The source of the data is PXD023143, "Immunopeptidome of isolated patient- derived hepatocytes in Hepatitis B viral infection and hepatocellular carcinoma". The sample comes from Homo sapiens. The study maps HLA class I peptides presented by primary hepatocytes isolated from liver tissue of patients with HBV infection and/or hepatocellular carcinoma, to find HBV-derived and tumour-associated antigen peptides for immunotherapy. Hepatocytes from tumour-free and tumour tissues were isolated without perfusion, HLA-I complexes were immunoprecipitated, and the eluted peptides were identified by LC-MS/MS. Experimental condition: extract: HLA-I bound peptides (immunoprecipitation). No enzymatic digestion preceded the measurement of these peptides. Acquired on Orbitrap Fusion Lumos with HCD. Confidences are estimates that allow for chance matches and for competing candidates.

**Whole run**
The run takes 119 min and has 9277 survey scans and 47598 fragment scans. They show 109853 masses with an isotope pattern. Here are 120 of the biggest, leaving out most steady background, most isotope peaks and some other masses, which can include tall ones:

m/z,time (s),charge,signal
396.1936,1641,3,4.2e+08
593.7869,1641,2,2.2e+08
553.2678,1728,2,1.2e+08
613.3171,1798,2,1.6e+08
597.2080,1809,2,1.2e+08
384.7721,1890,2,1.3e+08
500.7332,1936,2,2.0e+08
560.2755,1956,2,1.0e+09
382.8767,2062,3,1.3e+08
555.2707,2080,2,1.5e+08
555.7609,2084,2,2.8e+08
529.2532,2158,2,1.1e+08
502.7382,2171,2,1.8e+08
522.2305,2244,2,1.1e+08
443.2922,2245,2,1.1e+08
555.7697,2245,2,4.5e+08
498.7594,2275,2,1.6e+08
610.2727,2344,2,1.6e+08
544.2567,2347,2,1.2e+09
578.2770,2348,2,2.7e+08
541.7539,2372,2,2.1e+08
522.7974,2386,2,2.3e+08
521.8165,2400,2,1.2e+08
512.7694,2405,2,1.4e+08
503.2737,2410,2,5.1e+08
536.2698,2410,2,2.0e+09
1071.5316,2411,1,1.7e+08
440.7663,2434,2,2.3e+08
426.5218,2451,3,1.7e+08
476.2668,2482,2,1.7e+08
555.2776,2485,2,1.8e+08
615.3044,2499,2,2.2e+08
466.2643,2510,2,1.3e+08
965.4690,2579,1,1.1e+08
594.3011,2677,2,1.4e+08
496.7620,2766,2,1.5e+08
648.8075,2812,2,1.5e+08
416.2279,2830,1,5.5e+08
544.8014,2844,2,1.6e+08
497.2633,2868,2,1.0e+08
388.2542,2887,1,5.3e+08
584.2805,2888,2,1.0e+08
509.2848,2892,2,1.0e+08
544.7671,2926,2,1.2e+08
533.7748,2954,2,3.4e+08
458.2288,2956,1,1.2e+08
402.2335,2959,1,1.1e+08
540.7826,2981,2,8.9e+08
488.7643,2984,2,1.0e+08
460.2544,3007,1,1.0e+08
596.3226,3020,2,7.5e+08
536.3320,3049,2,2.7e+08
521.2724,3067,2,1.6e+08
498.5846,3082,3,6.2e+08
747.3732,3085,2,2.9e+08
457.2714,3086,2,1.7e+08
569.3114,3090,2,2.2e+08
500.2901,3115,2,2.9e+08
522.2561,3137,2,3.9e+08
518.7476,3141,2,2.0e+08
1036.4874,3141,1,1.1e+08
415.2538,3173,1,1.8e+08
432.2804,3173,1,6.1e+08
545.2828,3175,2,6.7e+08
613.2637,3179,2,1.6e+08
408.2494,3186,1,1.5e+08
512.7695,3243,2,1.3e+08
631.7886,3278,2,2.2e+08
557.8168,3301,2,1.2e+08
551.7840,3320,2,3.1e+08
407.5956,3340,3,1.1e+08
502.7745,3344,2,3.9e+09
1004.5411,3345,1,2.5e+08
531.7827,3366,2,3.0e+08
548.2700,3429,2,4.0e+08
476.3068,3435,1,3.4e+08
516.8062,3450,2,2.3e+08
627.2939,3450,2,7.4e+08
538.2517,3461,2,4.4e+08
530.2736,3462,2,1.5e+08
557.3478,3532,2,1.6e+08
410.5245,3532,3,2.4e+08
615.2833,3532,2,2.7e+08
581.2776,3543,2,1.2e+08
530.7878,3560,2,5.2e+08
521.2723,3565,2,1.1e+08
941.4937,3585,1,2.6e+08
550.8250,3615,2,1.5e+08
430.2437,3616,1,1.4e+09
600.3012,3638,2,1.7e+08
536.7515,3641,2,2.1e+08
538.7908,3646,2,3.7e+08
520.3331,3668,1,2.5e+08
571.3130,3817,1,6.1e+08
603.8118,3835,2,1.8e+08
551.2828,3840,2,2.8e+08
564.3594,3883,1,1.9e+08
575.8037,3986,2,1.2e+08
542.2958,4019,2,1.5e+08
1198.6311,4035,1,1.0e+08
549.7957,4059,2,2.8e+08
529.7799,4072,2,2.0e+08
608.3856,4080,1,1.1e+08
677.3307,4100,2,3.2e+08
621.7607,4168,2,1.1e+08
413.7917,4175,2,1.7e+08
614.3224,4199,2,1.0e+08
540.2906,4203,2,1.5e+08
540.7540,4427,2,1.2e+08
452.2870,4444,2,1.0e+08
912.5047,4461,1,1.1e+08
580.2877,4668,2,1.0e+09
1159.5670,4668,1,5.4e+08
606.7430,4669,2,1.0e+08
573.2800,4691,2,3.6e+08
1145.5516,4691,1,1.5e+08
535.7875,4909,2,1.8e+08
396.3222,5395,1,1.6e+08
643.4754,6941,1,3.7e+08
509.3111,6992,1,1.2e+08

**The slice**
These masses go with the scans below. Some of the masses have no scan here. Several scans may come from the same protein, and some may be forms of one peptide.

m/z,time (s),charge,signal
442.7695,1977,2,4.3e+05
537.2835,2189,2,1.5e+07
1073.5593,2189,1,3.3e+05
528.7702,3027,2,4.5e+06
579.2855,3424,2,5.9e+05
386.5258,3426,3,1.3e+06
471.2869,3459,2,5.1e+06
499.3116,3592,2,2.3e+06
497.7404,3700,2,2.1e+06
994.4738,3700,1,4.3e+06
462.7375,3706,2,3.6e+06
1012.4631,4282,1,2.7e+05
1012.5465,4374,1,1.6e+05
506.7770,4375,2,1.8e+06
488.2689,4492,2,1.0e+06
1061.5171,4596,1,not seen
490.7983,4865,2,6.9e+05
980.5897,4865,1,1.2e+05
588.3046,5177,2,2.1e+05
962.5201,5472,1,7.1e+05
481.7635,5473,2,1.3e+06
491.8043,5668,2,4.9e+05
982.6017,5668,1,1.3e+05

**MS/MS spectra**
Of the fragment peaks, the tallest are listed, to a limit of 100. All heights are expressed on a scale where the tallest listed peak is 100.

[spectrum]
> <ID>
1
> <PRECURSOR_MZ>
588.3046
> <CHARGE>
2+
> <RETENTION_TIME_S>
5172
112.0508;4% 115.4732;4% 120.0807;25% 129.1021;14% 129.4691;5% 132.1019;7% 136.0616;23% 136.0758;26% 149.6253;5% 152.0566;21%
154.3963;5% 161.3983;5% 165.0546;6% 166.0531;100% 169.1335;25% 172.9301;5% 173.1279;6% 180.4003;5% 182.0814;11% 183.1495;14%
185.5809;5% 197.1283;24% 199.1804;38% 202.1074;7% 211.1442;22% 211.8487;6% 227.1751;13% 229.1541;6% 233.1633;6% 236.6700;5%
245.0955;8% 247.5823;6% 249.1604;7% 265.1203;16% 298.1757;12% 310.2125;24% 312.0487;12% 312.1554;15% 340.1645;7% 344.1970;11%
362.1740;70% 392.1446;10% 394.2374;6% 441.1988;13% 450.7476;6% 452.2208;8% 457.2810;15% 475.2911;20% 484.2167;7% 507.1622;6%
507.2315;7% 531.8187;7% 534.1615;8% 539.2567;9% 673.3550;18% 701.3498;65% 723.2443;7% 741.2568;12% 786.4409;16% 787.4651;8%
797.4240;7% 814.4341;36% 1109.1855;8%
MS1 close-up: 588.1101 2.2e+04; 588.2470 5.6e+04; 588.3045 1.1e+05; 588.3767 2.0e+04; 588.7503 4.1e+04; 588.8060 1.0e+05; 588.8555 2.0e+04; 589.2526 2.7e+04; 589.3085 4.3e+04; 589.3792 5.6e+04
Sequences that fit:
  LPVDEFLPVM[Oxidation] (confidence 99%)
Source protein: Procollagen galactosyltransferase 1 (COLGALT1, Q8NBJ5) (or a close relative)
Labelled peaks: y1 +M[Oxidation] at 166.0531, y2 +V at 265.1203, y3 +P at 362.1740, b2 +LP at 211.1442, b3 +V at 310.2125, b6 +DEF at 701.3498, b7 +L at 814.4341, y3-CH4SO at 298.1757, a2 at 183.1495, a6 at 673.3550, a7 at 786.4409, internal PVD at 312.1554, internal DEF at 392.1446, internal PVDE at 441.1988, internal FLPV at 457.2810, immonium F at 120.0807

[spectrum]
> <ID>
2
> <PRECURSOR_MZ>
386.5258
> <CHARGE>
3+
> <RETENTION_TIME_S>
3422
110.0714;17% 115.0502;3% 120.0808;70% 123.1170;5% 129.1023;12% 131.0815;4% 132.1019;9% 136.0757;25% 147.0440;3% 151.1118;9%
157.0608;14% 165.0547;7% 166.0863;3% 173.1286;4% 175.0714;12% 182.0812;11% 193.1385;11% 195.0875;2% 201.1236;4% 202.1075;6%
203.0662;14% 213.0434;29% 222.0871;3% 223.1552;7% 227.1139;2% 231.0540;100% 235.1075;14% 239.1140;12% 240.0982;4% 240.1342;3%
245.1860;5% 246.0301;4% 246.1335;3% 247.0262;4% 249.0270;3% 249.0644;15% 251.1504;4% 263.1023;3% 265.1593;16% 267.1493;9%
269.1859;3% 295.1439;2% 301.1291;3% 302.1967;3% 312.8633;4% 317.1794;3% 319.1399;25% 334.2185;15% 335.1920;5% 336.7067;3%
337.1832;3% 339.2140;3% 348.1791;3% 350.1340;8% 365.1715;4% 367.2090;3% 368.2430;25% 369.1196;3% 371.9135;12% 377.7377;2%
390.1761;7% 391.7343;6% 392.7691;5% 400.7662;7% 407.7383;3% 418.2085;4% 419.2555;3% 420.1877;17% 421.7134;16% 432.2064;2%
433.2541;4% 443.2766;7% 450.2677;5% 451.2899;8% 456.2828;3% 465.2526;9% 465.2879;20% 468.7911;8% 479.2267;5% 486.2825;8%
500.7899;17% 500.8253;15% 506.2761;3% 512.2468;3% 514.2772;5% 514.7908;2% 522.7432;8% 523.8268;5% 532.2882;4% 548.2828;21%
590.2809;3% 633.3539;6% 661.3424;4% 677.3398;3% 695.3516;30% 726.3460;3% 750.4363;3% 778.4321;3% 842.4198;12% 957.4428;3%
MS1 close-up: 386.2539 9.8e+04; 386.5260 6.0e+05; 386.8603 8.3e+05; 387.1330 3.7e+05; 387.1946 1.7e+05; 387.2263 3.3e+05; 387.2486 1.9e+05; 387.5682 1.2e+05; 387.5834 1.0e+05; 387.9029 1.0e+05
Sequences that fit:
  LSDFFKTHY (confidence 99%)
Source protein: FACT complex subunit SSRP1 (SSRP1, Q08945)
Labelled peaks: y1 +Y at 182.0812, y2 +H at 319.1399, y3 +T at 420.1877, y4 +K at 548.2828, y5 +F at 695.3516, y5++ at 348.1791, y6 +F at 842.4198, y6++ at 421.7134, y7 +D at 957.4428, y7++ at 479.2267, y8++ +S at 522.7432, b2 +LS at 201.1236, y2-H2O at 301.1291, y5-H2O at 677.3398, a2 at 173.1286, internal SDF at 350.1340, internal KTH at 367.2090, internal FKTH at 514.2772, immonium H at 110.0714, immonium F at 120.0808, immonium Y at 136.0757

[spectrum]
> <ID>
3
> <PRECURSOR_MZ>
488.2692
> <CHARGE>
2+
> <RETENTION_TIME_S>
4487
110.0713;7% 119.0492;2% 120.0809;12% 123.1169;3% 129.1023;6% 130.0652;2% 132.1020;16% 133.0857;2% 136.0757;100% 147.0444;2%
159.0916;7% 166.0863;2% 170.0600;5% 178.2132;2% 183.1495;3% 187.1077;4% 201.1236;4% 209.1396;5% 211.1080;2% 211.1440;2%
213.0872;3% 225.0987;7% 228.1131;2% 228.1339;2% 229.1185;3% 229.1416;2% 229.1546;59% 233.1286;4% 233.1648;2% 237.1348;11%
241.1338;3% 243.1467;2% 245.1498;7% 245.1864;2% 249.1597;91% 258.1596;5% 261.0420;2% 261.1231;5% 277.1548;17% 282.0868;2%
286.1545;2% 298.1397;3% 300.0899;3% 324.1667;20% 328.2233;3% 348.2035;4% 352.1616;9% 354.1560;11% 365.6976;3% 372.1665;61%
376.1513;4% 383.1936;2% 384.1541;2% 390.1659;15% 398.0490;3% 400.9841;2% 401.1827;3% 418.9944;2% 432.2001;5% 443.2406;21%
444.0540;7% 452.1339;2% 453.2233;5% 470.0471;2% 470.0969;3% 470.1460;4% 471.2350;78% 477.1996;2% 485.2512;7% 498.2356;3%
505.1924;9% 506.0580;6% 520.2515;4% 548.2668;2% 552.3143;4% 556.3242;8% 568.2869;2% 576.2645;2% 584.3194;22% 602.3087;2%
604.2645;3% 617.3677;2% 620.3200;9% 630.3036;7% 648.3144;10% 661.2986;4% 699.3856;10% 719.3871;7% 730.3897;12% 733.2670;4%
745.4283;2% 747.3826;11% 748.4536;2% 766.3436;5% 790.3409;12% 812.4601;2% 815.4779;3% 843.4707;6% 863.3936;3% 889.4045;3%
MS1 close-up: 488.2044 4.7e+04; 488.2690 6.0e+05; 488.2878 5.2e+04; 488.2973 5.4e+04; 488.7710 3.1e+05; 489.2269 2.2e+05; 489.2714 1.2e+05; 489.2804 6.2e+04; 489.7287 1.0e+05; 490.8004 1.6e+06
Sequences that fit:
  YLFSHVPL (confidence 99%)
Source protein: Ribose-phosphate pyrophosphokinase 1 (PRPS1, P60891) (or a close relative)
Labelled peaks: y1 +L at 132.1020, y2 +P at 229.1546, y3 +V at 328.2233, y5 +SH at 552.3143, y6 +F at 699.3856, y7 +L at 812.4601, b2 +YL at 277.1548, b5 +FSH at 648.3144, b6 +V at 747.3826, y2-H2O at 211.1440, b5-H2O at 630.3036, a2 at 249.1597, a5 at 620.3200, a6 at 719.3871, internal SHV at 324.1667, internal FSH-H2O at 354.1560, internal FSH at 372.1665, internal FSHV at 471.2350, internal LFSH at 485.2512, immonium H at 110.0713, immonium F at 120.0809, immonium Y at 136.0757

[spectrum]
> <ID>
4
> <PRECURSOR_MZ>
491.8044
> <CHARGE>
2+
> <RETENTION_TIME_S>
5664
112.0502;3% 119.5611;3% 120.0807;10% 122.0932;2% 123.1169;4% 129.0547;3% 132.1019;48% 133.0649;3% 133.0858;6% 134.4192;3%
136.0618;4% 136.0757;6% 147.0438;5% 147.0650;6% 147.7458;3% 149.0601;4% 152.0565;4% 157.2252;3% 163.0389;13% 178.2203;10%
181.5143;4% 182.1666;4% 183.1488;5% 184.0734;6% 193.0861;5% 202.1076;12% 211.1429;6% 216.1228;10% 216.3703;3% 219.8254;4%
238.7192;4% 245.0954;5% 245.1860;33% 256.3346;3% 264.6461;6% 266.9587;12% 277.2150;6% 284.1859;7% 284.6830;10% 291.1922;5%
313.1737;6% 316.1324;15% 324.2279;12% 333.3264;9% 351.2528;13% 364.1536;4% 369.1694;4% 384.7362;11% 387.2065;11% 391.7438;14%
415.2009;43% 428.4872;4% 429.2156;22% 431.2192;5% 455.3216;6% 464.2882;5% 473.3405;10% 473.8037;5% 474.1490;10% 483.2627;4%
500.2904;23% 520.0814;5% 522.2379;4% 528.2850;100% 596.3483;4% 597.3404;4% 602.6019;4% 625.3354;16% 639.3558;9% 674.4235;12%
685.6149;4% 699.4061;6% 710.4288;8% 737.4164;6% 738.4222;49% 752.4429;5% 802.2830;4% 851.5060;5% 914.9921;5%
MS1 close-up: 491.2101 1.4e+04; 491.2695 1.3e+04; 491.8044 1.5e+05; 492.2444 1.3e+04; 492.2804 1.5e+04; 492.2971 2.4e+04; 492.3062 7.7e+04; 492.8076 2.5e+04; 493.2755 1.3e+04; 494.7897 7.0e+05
Sequences that fit:
  LPM[Oxidation]AVPILL (confidence 90%)
  GGRGSLPLLL (confidence 10%)
Different peptides fit this precursor.
Source protein: GPI-anchor transamidase component PIGS (PIGS, Q96S52)
Labelled peaks, taking the likeliest candidate: y1 +L at 132.1019, y2 +L at 245.1860, y4 +PI at 455.3216, b2 +LP at 211.1429, b4 +M[Oxidation]A at 429.2156, b5 +V at 528.2850, b6 +P at 625.3354, b7 +I at 738.4222, b8 +L at 851.5060, b5-CH4SO at 464.2882, b7-CH4SO at 674.4235, a2 at 183.1488, a5 at 500.2904, a6 at 597.3404, a7 at 710.4288, internal PM[Oxidation]A at 316.1324, internal PIL at 324.2279, internal PM[Oxidation]AV at 415.2009

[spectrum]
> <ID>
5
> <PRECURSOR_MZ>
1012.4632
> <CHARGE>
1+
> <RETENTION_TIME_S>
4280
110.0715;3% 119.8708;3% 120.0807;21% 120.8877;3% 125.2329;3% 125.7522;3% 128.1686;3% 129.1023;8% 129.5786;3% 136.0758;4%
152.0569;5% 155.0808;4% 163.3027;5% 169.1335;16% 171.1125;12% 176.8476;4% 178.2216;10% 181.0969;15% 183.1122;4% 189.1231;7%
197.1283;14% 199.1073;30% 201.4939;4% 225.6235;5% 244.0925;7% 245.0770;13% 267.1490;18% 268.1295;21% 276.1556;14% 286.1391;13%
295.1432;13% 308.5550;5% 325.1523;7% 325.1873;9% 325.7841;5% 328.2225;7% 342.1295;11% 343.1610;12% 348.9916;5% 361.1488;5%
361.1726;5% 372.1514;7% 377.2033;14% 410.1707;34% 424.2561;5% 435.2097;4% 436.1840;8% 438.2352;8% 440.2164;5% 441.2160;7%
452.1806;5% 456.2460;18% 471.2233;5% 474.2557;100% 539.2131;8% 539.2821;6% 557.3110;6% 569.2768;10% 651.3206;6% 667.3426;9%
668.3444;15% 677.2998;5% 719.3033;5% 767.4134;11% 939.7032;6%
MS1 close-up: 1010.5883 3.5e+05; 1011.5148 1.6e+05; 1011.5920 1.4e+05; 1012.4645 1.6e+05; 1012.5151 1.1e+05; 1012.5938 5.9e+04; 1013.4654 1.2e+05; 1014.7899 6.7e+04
Sequences that fit:
  FFDEPTSGL (confidence 99%)
Source protein: ATP-binding cassette sub-family G member 1 (ABCG1, P45844) (or a close relative)
Labelled peaks: y2 +GL at 189.1231, y3 +S at 276.1556, y4 +T at 377.2033, y5 +P at 474.2557, b2 +FF at 295.1432, b3 +D at 410.1707, b4 +E at 539.2131, y2-H2O at 171.1125, y5-H2O at 456.2460, b6-H2O at 719.3033, a2 at 267.1490, internal PTS-H2O at 268.1295, internal PTS at 286.1391, internal DEP at 342.1295, internal PTSG at 343.1610, immonium F at 120.0807

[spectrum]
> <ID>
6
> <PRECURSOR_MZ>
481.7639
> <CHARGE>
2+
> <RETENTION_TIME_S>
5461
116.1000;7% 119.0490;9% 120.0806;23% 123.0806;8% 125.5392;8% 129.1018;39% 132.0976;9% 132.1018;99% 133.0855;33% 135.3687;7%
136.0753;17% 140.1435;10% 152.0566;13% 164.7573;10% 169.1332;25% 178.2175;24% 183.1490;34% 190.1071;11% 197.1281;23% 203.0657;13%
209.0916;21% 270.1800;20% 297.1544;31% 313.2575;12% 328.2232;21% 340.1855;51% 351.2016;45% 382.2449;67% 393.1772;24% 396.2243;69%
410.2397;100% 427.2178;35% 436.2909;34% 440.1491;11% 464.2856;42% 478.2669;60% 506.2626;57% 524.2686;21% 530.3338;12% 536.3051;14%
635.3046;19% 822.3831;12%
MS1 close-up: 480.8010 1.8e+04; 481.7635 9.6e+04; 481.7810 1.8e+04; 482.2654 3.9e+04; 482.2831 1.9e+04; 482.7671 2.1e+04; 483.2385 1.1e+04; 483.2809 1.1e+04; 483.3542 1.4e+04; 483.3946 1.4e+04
Sequences that fit:
  [Gln->pyro-Glu]-QPSPLEPVI (confidence 98%)
Source protein: Oxysterol-binding protein-related protein 9 (OSBPL9, Q96SU4)
Labelled peaks: y1 +I at 132.1018, y3 +PV at 328.2232, b2 +[Gln->pyro-Glu]-QP at 209.0916, b4 +SP at 393.1772, b5 +L at 506.2626, b6 +E at 635.3046, a5 at 478.2669, internal PLE at 340.1855, internal SPLE at 427.2178, internal PSPLE at 524.2686, internal PLEPV at 536.3051

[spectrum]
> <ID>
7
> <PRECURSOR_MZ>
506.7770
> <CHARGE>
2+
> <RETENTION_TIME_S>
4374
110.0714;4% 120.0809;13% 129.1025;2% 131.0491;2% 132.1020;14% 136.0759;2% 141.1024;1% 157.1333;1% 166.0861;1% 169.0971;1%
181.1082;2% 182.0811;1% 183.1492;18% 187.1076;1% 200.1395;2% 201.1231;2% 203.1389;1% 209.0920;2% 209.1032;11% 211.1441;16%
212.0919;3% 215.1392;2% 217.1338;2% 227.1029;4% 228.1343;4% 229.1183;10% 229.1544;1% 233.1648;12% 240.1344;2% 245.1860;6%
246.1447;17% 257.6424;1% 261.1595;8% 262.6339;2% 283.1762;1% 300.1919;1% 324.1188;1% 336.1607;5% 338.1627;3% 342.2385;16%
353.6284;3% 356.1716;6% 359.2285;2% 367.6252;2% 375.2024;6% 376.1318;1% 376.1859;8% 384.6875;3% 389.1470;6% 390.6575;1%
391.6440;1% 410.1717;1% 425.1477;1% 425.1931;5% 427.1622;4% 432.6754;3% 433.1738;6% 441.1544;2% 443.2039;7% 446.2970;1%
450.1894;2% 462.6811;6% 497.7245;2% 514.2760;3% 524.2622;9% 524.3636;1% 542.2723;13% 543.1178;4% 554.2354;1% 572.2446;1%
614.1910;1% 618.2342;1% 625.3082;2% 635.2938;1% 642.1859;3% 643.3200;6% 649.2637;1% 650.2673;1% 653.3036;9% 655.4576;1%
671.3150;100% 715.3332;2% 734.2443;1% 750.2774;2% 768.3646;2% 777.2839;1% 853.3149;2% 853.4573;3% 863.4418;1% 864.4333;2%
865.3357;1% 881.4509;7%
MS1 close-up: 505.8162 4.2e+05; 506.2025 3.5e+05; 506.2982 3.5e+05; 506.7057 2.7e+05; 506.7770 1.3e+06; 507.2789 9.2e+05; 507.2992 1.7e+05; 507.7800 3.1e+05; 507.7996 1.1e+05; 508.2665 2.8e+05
Sequences that fit:
  HAFSVEPLL (confidence 99%)
Source protein: Procollagen galactosyltransferase 1 (COLGALT1, Q8NBJ5)
Labelled peaks: y1 +L at 132.1020, y2 +L at 245.1860, y3 +P at 342.2385, b2 +HA at 209.1032, b3 +F at 356.1716, b4 +S at 443.2039, b5 +V at 542.2723, b6 +E at 671.3150, b6++ at 336.1607, b7 +P at 768.3646, b7++ at 384.6875, b8 +L at 881.4509, b3-H2O at 338.1627, b4-H2O at 425.1931, b5-H2O at 524.2622, b5-H2O++ at 262.6339, b6-H2O at 653.3036, b8-H2O at 863.4418, a2 at 181.1082, a5 at 514.2760, a6 at 643.3200, a8 at 853.4573, internal SV-H2O at 169.0971, internal PL-CO at 183.1492, internal SV at 187.1076, internal VE-CO at 201.1231, internal EP-H2O at 209.0920, internal PL at 211.1441, internal EP at 227.1029, internal VE at 229.1183, immonium H at 110.0714, immonium F at 120.0809

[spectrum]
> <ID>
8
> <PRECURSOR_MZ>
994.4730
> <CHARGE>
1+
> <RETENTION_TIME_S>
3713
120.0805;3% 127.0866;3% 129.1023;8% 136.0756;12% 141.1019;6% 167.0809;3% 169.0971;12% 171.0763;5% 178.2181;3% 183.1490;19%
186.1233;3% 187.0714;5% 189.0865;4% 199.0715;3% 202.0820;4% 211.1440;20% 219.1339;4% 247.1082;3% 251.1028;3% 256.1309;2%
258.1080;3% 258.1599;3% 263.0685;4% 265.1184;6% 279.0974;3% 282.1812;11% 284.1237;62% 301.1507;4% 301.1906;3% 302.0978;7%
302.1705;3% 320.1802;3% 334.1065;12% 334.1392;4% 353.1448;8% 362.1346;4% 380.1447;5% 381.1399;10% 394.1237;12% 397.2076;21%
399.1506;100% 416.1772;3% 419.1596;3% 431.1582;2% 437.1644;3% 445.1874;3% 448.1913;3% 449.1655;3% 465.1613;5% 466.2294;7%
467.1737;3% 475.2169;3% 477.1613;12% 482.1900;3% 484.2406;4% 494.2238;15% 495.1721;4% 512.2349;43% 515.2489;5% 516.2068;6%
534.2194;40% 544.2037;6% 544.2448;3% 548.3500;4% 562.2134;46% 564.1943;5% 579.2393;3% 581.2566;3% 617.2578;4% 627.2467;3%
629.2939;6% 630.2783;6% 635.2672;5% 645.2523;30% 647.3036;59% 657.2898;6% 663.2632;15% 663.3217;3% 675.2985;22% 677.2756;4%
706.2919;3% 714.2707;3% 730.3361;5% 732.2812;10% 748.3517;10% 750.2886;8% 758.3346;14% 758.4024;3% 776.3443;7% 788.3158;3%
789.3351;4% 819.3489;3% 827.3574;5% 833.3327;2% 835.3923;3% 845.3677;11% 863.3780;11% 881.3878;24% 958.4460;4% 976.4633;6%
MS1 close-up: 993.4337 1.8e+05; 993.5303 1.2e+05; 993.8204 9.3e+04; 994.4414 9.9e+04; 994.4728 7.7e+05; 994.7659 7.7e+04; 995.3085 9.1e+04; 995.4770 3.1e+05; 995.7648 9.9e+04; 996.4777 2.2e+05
Sequences that fit:
  LPADDYTSL (confidence 99%)
Source protein: Epithelial splicing regulatory protein 2 (ESRP2, Q9H6T0)
Labelled peaks: y2 +SL at 219.1339, y3 +T at 320.1802, y8 at 881.3878, b2 +LP at 211.1440, b3 +A at 282.1812, b4 +D at 397.2076, b5 +D at 512.2349, b6 +Y at 675.2985, b7 +T at 776.3443, b8 +S at 863.3780, y3-H2O at 302.1705, b5-H2O at 494.2238, b6-H2O at 657.2898, b7-H2O at 758.3346, b8-H2O at 845.3677, a2 at 183.1490, a5 at 484.2406, a6 at 647.3036, a7 at 748.3517, precursor-H2O at 976.4633, internal PAD at 284.1237, internal ADD at 302.0978, internal DYT-H2O at 362.1346, internal DYT at 380.1447, internal DDY at 394.1237, internal PADD at 399.1506, internal ADDY at 465.1613, internal DYTS at 467.1737, internal DDYT at 495.1721, internal PADDY at 562.2134, internal PADDYT at 663.2632, immonium Y at 136.0756

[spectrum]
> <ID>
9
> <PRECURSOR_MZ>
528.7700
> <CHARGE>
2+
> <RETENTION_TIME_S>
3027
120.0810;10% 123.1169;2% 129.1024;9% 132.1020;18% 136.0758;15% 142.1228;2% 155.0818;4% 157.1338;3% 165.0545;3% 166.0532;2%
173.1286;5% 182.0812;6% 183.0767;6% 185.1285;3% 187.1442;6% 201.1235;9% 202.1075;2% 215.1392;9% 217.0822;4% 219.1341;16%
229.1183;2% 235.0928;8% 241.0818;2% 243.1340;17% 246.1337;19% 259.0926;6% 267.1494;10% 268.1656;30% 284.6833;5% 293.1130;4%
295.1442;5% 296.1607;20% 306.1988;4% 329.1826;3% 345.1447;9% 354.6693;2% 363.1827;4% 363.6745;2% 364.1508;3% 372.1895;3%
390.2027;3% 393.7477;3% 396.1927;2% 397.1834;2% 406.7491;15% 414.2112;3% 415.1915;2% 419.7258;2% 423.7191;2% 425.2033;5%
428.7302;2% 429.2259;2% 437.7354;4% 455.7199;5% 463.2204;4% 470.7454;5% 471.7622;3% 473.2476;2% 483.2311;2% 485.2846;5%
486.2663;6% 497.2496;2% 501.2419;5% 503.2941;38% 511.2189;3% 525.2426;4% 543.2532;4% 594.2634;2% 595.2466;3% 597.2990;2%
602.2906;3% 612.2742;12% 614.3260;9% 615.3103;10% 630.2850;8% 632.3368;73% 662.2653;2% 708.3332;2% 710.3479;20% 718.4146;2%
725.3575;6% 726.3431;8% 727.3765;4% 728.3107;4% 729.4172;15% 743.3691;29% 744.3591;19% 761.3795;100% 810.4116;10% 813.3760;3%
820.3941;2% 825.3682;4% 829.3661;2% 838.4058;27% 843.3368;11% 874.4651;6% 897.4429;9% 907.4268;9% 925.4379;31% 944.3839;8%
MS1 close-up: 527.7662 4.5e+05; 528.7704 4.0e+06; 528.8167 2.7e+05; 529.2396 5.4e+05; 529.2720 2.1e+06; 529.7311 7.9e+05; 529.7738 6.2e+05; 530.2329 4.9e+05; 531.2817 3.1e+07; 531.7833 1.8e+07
Sequences that fit:
  [Gln->pyro-Glu]-QAIEERQSL (confidence 99%)
Source protein: Macrophage-expressed gene 1 protein (MPEG1, Q2M385)
Labelled peaks: y1 +L at 132.1020, y2 +S at 219.1341, y4 +RQ at 503.2941, y5 +E at 632.3368, y6 +E at 761.3795, y7 +I at 874.4651, y7++ at 437.7354, b2 +[Gln->pyro-Glu]-QA at 183.0767, b3 +I at 296.1607, b4 +E at 425.2033, b6 +ER at 710.3479, b7 +Q at 838.4058, b8 +S at 925.4379, b8++ at 463.2204, y2-H2O at 201.1235, y3-H2O at 329.1826, y4-H2O at 485.2846, y4-NH3 at 486.2663, y5-H2O at 614.3260, y5-NH3 at 615.3103, y6-H2O at 743.3691, y6-NH3 at 744.3591, y6-H2O++ at 372.1895, y7-H2O++ at 428.7302, y7-NH3++ at 429.2259, b7-H2O at 820.3941, b8-H2O at 907.4268, a2 at 155.0818, a3 at 268.1656, a7 at 810.4116, a8 at 897.4429, internal AI-CO at 157.1338, internal AI at 185.1285, internal IE-CO at 215.1392, internal EE-H2O at 241.0818, internal IE at 243.1340, internal EE at 259.0926, internal EER-H2O at 397.1834, internal ERQ at 414.2112, internal EER at 415.1915, internal ERQS at 501.2419, internal EERQ at 543.2532

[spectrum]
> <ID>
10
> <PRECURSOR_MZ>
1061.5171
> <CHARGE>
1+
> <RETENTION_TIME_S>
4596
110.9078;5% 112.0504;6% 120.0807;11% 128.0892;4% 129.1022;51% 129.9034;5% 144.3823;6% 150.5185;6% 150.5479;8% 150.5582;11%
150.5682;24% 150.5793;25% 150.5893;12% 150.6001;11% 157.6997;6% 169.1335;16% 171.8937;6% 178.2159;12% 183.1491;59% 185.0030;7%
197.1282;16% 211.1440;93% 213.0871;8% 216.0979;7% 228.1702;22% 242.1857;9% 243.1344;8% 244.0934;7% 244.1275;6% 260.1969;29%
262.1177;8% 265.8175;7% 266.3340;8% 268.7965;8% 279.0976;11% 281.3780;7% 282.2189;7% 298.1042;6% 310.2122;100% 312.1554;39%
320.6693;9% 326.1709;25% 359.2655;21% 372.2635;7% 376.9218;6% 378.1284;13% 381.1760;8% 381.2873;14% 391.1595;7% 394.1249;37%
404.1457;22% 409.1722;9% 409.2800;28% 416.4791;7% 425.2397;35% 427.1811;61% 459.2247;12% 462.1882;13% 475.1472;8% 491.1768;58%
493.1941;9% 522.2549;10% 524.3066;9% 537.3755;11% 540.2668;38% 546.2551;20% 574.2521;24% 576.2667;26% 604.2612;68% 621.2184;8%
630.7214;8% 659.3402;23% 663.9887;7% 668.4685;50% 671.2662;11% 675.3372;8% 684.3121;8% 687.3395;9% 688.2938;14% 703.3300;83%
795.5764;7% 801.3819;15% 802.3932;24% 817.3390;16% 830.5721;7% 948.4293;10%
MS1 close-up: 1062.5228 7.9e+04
Sequences that fit:
  LPVDDFNEL (confidence 85%)
  PVDDFNELL (confidence 15%)
Different peptides fit this precursor.
Source protein: Transcription factor NF-E2 45 kDa subunit (NFE2, Q16621)
Labelled peaks, taking the likeliest candidate: y4 at 522.2549, y8 at 948.4293, b2 +LP at 211.1440, b3 +V at 310.2122, b4 +D at 425.2397, b5 +D at 540.2668, b6 +F at 687.3395, b7 +N at 801.3819, y2-H2O at 243.1344, a2 at 183.1491, a3 at 282.2189, a6 at 659.3402, internal PVD at 312.1554, internal DDF at 378.1284, internal FNE at 391.1595, internal PVDD at 427.1811, internal PVDDF at 574.2521, internal PVDDFN at 688.2938, immonium F at 120.0807

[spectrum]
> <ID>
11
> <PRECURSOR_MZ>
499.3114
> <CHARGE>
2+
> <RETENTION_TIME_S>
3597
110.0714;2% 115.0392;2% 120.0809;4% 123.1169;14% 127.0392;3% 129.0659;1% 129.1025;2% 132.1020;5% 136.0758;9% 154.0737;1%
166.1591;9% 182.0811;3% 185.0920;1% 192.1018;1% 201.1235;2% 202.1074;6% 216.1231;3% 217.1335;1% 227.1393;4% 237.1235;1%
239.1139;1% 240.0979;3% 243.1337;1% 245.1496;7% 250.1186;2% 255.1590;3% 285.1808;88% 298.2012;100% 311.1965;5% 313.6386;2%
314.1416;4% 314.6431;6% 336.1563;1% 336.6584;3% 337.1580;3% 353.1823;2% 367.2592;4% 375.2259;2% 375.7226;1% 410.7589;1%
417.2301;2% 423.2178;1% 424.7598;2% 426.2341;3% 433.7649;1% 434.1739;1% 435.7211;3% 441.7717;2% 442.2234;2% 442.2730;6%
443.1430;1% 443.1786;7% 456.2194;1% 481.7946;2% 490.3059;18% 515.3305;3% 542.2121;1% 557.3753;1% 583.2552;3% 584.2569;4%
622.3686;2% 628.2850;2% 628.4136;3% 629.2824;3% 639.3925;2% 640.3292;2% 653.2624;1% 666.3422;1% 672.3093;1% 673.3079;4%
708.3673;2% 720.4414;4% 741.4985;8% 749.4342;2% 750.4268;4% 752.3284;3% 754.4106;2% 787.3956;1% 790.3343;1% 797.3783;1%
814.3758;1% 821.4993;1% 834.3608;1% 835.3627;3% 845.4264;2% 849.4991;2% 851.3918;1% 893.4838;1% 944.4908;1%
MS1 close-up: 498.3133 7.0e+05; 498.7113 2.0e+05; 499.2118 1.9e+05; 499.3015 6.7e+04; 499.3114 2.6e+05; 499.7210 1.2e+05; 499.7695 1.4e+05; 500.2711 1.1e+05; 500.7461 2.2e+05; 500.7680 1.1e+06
Sequences that fit:
  QQLLRQVL (confidence 90%)
Source protein: Epithelial splicing regulatory protein 2 (ESRP2, Q9H6T0)
Labelled peaks: y1 +L at 132.1020, y4 +RQV at 515.3305, y5 +L at 628.4136, y6 +L at 741.4985, b5 at 639.3925, b7++ +QV at 433.7649, b2-H2O at 239.1139, b2-NH3 at 240.0979, b3-NH3 at 353.1823, b5-NH3 at 622.3686, b5-H2O++ at 311.1965, b6-NH3 at 750.4268, b6-H2O++ at 375.2259, b7-NH3 at 849.4991, b7-H2O++ at 424.7598, precursor-H2O++ at 490.3059

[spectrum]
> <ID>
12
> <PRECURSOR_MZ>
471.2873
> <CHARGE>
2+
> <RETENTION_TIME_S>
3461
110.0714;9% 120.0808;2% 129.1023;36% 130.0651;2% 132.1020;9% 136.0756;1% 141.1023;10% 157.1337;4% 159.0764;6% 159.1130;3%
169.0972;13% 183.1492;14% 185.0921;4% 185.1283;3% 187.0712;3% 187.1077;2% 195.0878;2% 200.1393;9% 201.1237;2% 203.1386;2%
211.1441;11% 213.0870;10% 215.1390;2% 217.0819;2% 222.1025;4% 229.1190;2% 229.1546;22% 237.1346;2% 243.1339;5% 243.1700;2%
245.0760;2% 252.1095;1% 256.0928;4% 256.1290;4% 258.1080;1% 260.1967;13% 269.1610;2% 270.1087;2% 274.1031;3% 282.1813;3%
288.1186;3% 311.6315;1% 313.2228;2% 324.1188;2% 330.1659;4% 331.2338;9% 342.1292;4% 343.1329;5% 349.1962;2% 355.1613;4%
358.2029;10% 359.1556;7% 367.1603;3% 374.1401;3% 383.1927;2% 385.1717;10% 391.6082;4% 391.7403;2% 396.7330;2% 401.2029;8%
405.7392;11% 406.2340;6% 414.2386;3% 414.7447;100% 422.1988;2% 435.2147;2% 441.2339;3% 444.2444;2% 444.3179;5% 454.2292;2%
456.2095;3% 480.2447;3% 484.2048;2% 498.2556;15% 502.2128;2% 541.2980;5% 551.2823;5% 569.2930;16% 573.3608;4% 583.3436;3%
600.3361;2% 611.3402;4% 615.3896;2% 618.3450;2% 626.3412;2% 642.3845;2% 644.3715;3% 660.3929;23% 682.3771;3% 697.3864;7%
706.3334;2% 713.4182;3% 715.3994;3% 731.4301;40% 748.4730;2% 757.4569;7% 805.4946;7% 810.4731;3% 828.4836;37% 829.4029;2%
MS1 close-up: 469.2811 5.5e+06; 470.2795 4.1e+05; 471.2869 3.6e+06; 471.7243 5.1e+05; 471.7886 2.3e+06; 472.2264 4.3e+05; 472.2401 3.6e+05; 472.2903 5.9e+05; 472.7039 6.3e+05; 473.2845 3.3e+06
Sequences that fit:
  LPASEIAKL (confidence 99%)
Source protein: Kelch-like protein 5 (KLHL5, Q96PQ7)
Labelled peaks: y1 +L at 132.1020, y2 +K at 260.1967, y3 +A at 331.2338, y4 +I at 444.3179, y5 +E at 573.3608, y6 +S at 660.3929, y7 +A at 731.4301, y8 +P at 828.4836, y8++ at 414.7447, b2 +LP at 211.1441, b3 +A at 282.1813, b5 +SE at 498.2556, b6 +I at 611.3402, b7 +A at 682.3771, b8 +K at 810.4731, b8++ at 405.7392, y2-NH3 at 243.1700, y3-H2O at 313.2228, y6-H2O at 642.3845, y7-H2O at 713.4182, y8-NH3++ at 406.2340, b5-H2O at 480.2447, b8-H2O++ at 396.7330, a2 at 183.1492, a6 at 583.3436, internal PA-CO at 141.1023, internal IA-CO at 157.1337, internal AS at 159.0764, internal PA at 169.0972, internal IA at 185.1283, internal AK at 200.1393, internal EI-CO at 215.1390, internal SE at 217.0819, internal EI at 243.1339, internal PAS at 256.1290, internal ASE-H2O at 270.1087, internal ASE at 288.1186, internal SEI at 330.1659, internal PASE at 385.1717, internal ASEI at 401.2029, internal PASEIA at 569.2930

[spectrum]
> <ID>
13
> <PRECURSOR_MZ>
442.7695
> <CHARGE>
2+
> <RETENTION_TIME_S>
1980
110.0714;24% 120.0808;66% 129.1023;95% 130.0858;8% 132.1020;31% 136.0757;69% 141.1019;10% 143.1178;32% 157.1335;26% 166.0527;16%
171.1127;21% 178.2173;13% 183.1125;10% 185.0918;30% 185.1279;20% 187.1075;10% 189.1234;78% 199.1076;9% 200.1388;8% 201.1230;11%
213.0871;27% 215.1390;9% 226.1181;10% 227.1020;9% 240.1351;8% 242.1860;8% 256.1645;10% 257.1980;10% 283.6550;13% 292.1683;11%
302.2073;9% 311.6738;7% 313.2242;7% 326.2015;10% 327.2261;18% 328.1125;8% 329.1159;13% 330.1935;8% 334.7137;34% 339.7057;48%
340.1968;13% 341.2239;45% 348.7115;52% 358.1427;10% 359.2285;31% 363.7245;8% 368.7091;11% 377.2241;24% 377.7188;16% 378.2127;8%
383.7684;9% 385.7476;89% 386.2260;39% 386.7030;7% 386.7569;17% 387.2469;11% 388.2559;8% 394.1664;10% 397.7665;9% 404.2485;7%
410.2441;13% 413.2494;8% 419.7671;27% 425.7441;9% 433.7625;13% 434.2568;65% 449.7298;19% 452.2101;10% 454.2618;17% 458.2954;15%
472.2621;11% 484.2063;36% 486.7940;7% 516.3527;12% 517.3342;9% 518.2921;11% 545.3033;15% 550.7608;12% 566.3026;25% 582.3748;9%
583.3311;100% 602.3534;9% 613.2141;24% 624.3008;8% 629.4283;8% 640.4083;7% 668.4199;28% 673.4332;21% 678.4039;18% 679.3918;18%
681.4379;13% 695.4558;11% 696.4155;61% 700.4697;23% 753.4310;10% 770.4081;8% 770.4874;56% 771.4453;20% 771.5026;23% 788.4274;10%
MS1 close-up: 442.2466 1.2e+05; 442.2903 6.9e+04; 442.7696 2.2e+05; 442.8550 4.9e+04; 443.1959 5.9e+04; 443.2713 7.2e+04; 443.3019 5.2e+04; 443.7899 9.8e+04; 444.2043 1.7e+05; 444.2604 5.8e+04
Sequences that fit:
  NPRSKIGL (confidence 90%)
Source protein: Probable phospholipid-transporting ATPase IIA (ATP9A, O75110)
Labelled peaks: y1 +L at 132.1020, y2 +G at 189.1234, y3 +I at 302.2073, y5 +SK at 517.3342, y6 +R at 673.4332, y7 +P at 770.4874, y7++ at 385.7476, b5 at 583.3311, b5++ at 292.1683, b6 +I at 696.4155, b6++ at 348.7115, b7 +G at 753.4310, b7++ at 377.2241, y2-H2O at 171.1127, b5-NH3 at 566.3026, b5-NH3++ at 283.6550, b6-H2O at 678.4039, b6-NH3 at 679.3918, b6-H2O++ at 339.7057, b6-NH3++ at 340.1968, b7-NH3++ at 368.7091, a6 at 668.4199, precursor-H2O++ at 433.7625, precursor-NH3++ at 434.2568, internal PRSKI at 582.3748

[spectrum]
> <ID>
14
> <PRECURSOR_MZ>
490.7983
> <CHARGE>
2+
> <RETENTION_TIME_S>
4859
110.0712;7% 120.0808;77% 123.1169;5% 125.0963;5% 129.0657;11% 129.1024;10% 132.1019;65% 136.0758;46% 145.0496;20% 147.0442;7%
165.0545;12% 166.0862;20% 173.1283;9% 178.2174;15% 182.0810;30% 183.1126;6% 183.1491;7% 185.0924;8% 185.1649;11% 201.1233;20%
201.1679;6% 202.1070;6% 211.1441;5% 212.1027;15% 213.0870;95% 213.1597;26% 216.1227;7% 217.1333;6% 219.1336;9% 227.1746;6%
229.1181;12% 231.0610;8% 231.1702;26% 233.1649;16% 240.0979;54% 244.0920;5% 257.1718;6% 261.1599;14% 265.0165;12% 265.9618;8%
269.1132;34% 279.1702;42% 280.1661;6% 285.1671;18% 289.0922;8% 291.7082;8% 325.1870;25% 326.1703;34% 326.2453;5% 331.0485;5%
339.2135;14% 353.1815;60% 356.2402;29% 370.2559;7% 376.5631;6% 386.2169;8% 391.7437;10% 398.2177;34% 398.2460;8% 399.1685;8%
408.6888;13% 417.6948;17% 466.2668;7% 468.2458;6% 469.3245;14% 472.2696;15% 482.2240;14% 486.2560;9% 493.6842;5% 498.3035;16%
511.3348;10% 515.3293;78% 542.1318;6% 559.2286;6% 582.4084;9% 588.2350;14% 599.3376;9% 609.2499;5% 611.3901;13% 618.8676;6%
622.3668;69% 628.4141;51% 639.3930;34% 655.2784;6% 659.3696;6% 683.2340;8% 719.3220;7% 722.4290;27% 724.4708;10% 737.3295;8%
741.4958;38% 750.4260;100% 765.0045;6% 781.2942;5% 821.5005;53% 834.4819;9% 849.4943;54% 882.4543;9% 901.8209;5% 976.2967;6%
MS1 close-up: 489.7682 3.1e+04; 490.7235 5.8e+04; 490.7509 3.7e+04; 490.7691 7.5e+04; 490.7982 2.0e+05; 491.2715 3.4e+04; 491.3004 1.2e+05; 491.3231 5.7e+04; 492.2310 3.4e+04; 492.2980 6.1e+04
Against scan 11, this peptide measures about 17.03 Da lighter. Recurring here: that scan's y1, y4, y5 and y6. Shifted by that mass: that scan's b5 to 622.3668.
Sequences that fit:
  [Gln->pyro-Glu]-QQLLRQVL (confidence 99%)
Source protein: Epithelial splicing regulatory protein 2 (ESRP2, Q9H6T0)
Labelled peaks: y1 +L at 132.1019, y2 +V at 231.1702, y4 +RQ at 515.3293, y5 +L at 628.4141, y6 +L at 741.4958, b2 +[Gln->pyro-Glu]-QQ at 240.0979, b3 +L at 353.1815, b4 +L at 466.2668, b5 +R at 622.3668, b6 +Q at 750.4260, b7 +V at 849.4943, y2-H2O at 213.1597, y4-NH3 at 498.3035, y5-NH3 at 611.3901, y6-NH3 at 724.4708, a2 at 212.1027, a3 at 325.1870, a6 at 722.4290, a7 at 821.5005, internal QLLR at 511.3348

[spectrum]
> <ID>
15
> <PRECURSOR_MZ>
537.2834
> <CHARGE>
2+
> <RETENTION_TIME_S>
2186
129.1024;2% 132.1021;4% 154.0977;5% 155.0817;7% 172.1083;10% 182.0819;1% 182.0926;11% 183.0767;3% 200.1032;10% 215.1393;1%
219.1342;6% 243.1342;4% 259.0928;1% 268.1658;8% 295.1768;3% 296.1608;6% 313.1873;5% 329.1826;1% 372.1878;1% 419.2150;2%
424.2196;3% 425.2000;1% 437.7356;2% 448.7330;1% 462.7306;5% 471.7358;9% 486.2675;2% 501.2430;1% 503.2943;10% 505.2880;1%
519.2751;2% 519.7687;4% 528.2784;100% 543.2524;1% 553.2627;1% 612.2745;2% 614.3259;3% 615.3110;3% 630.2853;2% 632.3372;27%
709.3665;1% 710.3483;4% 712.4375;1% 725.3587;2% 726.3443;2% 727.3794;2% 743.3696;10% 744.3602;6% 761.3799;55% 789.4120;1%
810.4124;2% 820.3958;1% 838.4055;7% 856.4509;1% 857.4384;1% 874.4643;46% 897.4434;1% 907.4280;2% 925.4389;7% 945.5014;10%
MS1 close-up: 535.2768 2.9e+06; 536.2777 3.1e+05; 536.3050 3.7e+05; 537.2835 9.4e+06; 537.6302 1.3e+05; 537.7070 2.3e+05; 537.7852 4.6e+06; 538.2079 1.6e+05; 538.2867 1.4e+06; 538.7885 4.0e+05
Compared with scan 9, this peptide measures about 17.03 Da heavier. The peaks in common include that scan's y1, y2, y4, y5, y6, y7 and y7++. Moved by the same mass, divided by the ion's charge: that scan's b2 to 200.1032, b3 to 313.1873, b6 to 727.3794, b8++ to 471.7358.
Sequences that fit:
  QAIEERQSL (confidence 99%)
Source protein: Macrophage-expressed gene 1 protein (MPEG1, Q2M385)
Labelled peaks: y1 +L at 132.1021, y2 +S at 219.1342, y4 +RQ at 503.2943, y5 +E at 632.3372, y6 +E at 761.3799, y7 +I at 874.4643, y7++ at 437.7356, y8 +A at 945.5014, b2 +QA at 200.1032, b3 +I at 313.1873, b6 +EER at 727.3794, b8++ +QS at 471.7358, y3-H2O at 329.1826, y4-NH3 at 486.2675, y5-H2O at 614.3259, y5-NH3 at 615.3110, y6-H2O at 743.3696, y6-NH3 at 744.3602, y6-H2O++ at 372.1878, y7-H2O at 856.4509, y7-NH3 at 857.4384, b2-H2O at 182.0926, b2-NH3 at 183.0767, b3-H2O at 295.1768, b3-NH3 at 296.1608, b4-H2O at 424.2196, b4-NH3 at 425.2000, b5-H2O at 553.2627, b6-H2O at 709.3665, b6-NH3 at 710.3483, b7-NH3 at 838.4055, b7-H2O++ at 419.2150, b8-NH3 at 925.4389, b8-H2O++ at 462.7306, a2 at 172.1083, precursor-H2O++ at 528.2784, internal IE-CO at 215.1393, internal IE at 243.1342, internal EE at 259.0928, internal ERQS at 501.2430, internal EERQ at 543.2524

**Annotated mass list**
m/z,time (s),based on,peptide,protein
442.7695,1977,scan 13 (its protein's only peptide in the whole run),NPRSKIGL,ATP9A (rests on one peptide)
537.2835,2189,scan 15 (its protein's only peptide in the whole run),QAIEERQSL,MPEG1 (rests on one peptide)
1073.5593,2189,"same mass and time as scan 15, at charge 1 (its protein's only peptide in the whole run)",QAIEERQSL,MPEG1 (rests on one peptide)
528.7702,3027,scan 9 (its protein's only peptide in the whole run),[Gln->pyro-Glu]-QAIEERQSL,MPEG1 (rests on one peptide)
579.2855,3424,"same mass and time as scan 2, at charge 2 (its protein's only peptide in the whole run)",LSDFFKTHY,SSRP1 (rests on one peptide)
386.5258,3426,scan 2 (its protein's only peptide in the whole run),LSDFFKTHY,SSRP1 (rests on one peptide)
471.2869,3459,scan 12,LPASEIAKL,KLHL5
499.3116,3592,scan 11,QQLLRQVL,ESRP2
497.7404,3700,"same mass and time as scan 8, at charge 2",LPADDYTSL,ESRP2
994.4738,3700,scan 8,LPADDYTSL,ESRP2
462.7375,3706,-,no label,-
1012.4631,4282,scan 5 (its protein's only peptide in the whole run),FFDEPTSGL,ABCG1 (or a close relative) (rests on one peptide)
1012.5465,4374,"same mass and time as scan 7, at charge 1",HAFSVEPLL,COLGALT1
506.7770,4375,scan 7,HAFSVEPLL,COLGALT1
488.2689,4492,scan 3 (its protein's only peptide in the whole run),YLFSHVPL,PRPS1 (or a close relative) (rests on one peptide)
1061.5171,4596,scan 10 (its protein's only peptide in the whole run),LPVDDFNEL,NFE2 (rests on one peptide)
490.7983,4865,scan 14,[Gln->pyro-Glu]-QQLLRQVL,ESRP2
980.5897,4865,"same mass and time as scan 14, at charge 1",[Gln->pyro-Glu]-QQLLRQVL,ESRP2
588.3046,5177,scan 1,LPVDEFLPVM[Oxidation],COLGALT1 (or a close relative)
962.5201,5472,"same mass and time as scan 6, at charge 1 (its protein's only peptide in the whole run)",[Gln->pyro-Glu]-QPSPLEPVI,OSBPL9 (rests on one peptide)
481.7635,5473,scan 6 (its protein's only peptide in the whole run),[Gln->pyro-Glu]-QPSPLEPVI,OSBPL9 (rests on one peptide)
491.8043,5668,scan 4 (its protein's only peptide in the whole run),LPM[Oxidation]AVPILL,PIGS (rests on one peptide)
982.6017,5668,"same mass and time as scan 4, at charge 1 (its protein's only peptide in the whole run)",LPM[Oxidation]AVPILL,PIGS (rests on one peptide)

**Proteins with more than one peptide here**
- Scans 1 and 7: 2 peptides of Procollagen galactosyltransferase 1 (COLGALT1, Q8NBJ5). These scans cover residues 519-528 and 547-555 of its 622 residues. 1 of the peptides could also come from a close relative.
- Scans 8, 11 and 14: 2 peptides of Epithelial splicing regulatory protein 2 (ESRP2, Q9H6T0). These scans cover residues 133-140 and 699-707 of its 727 residues.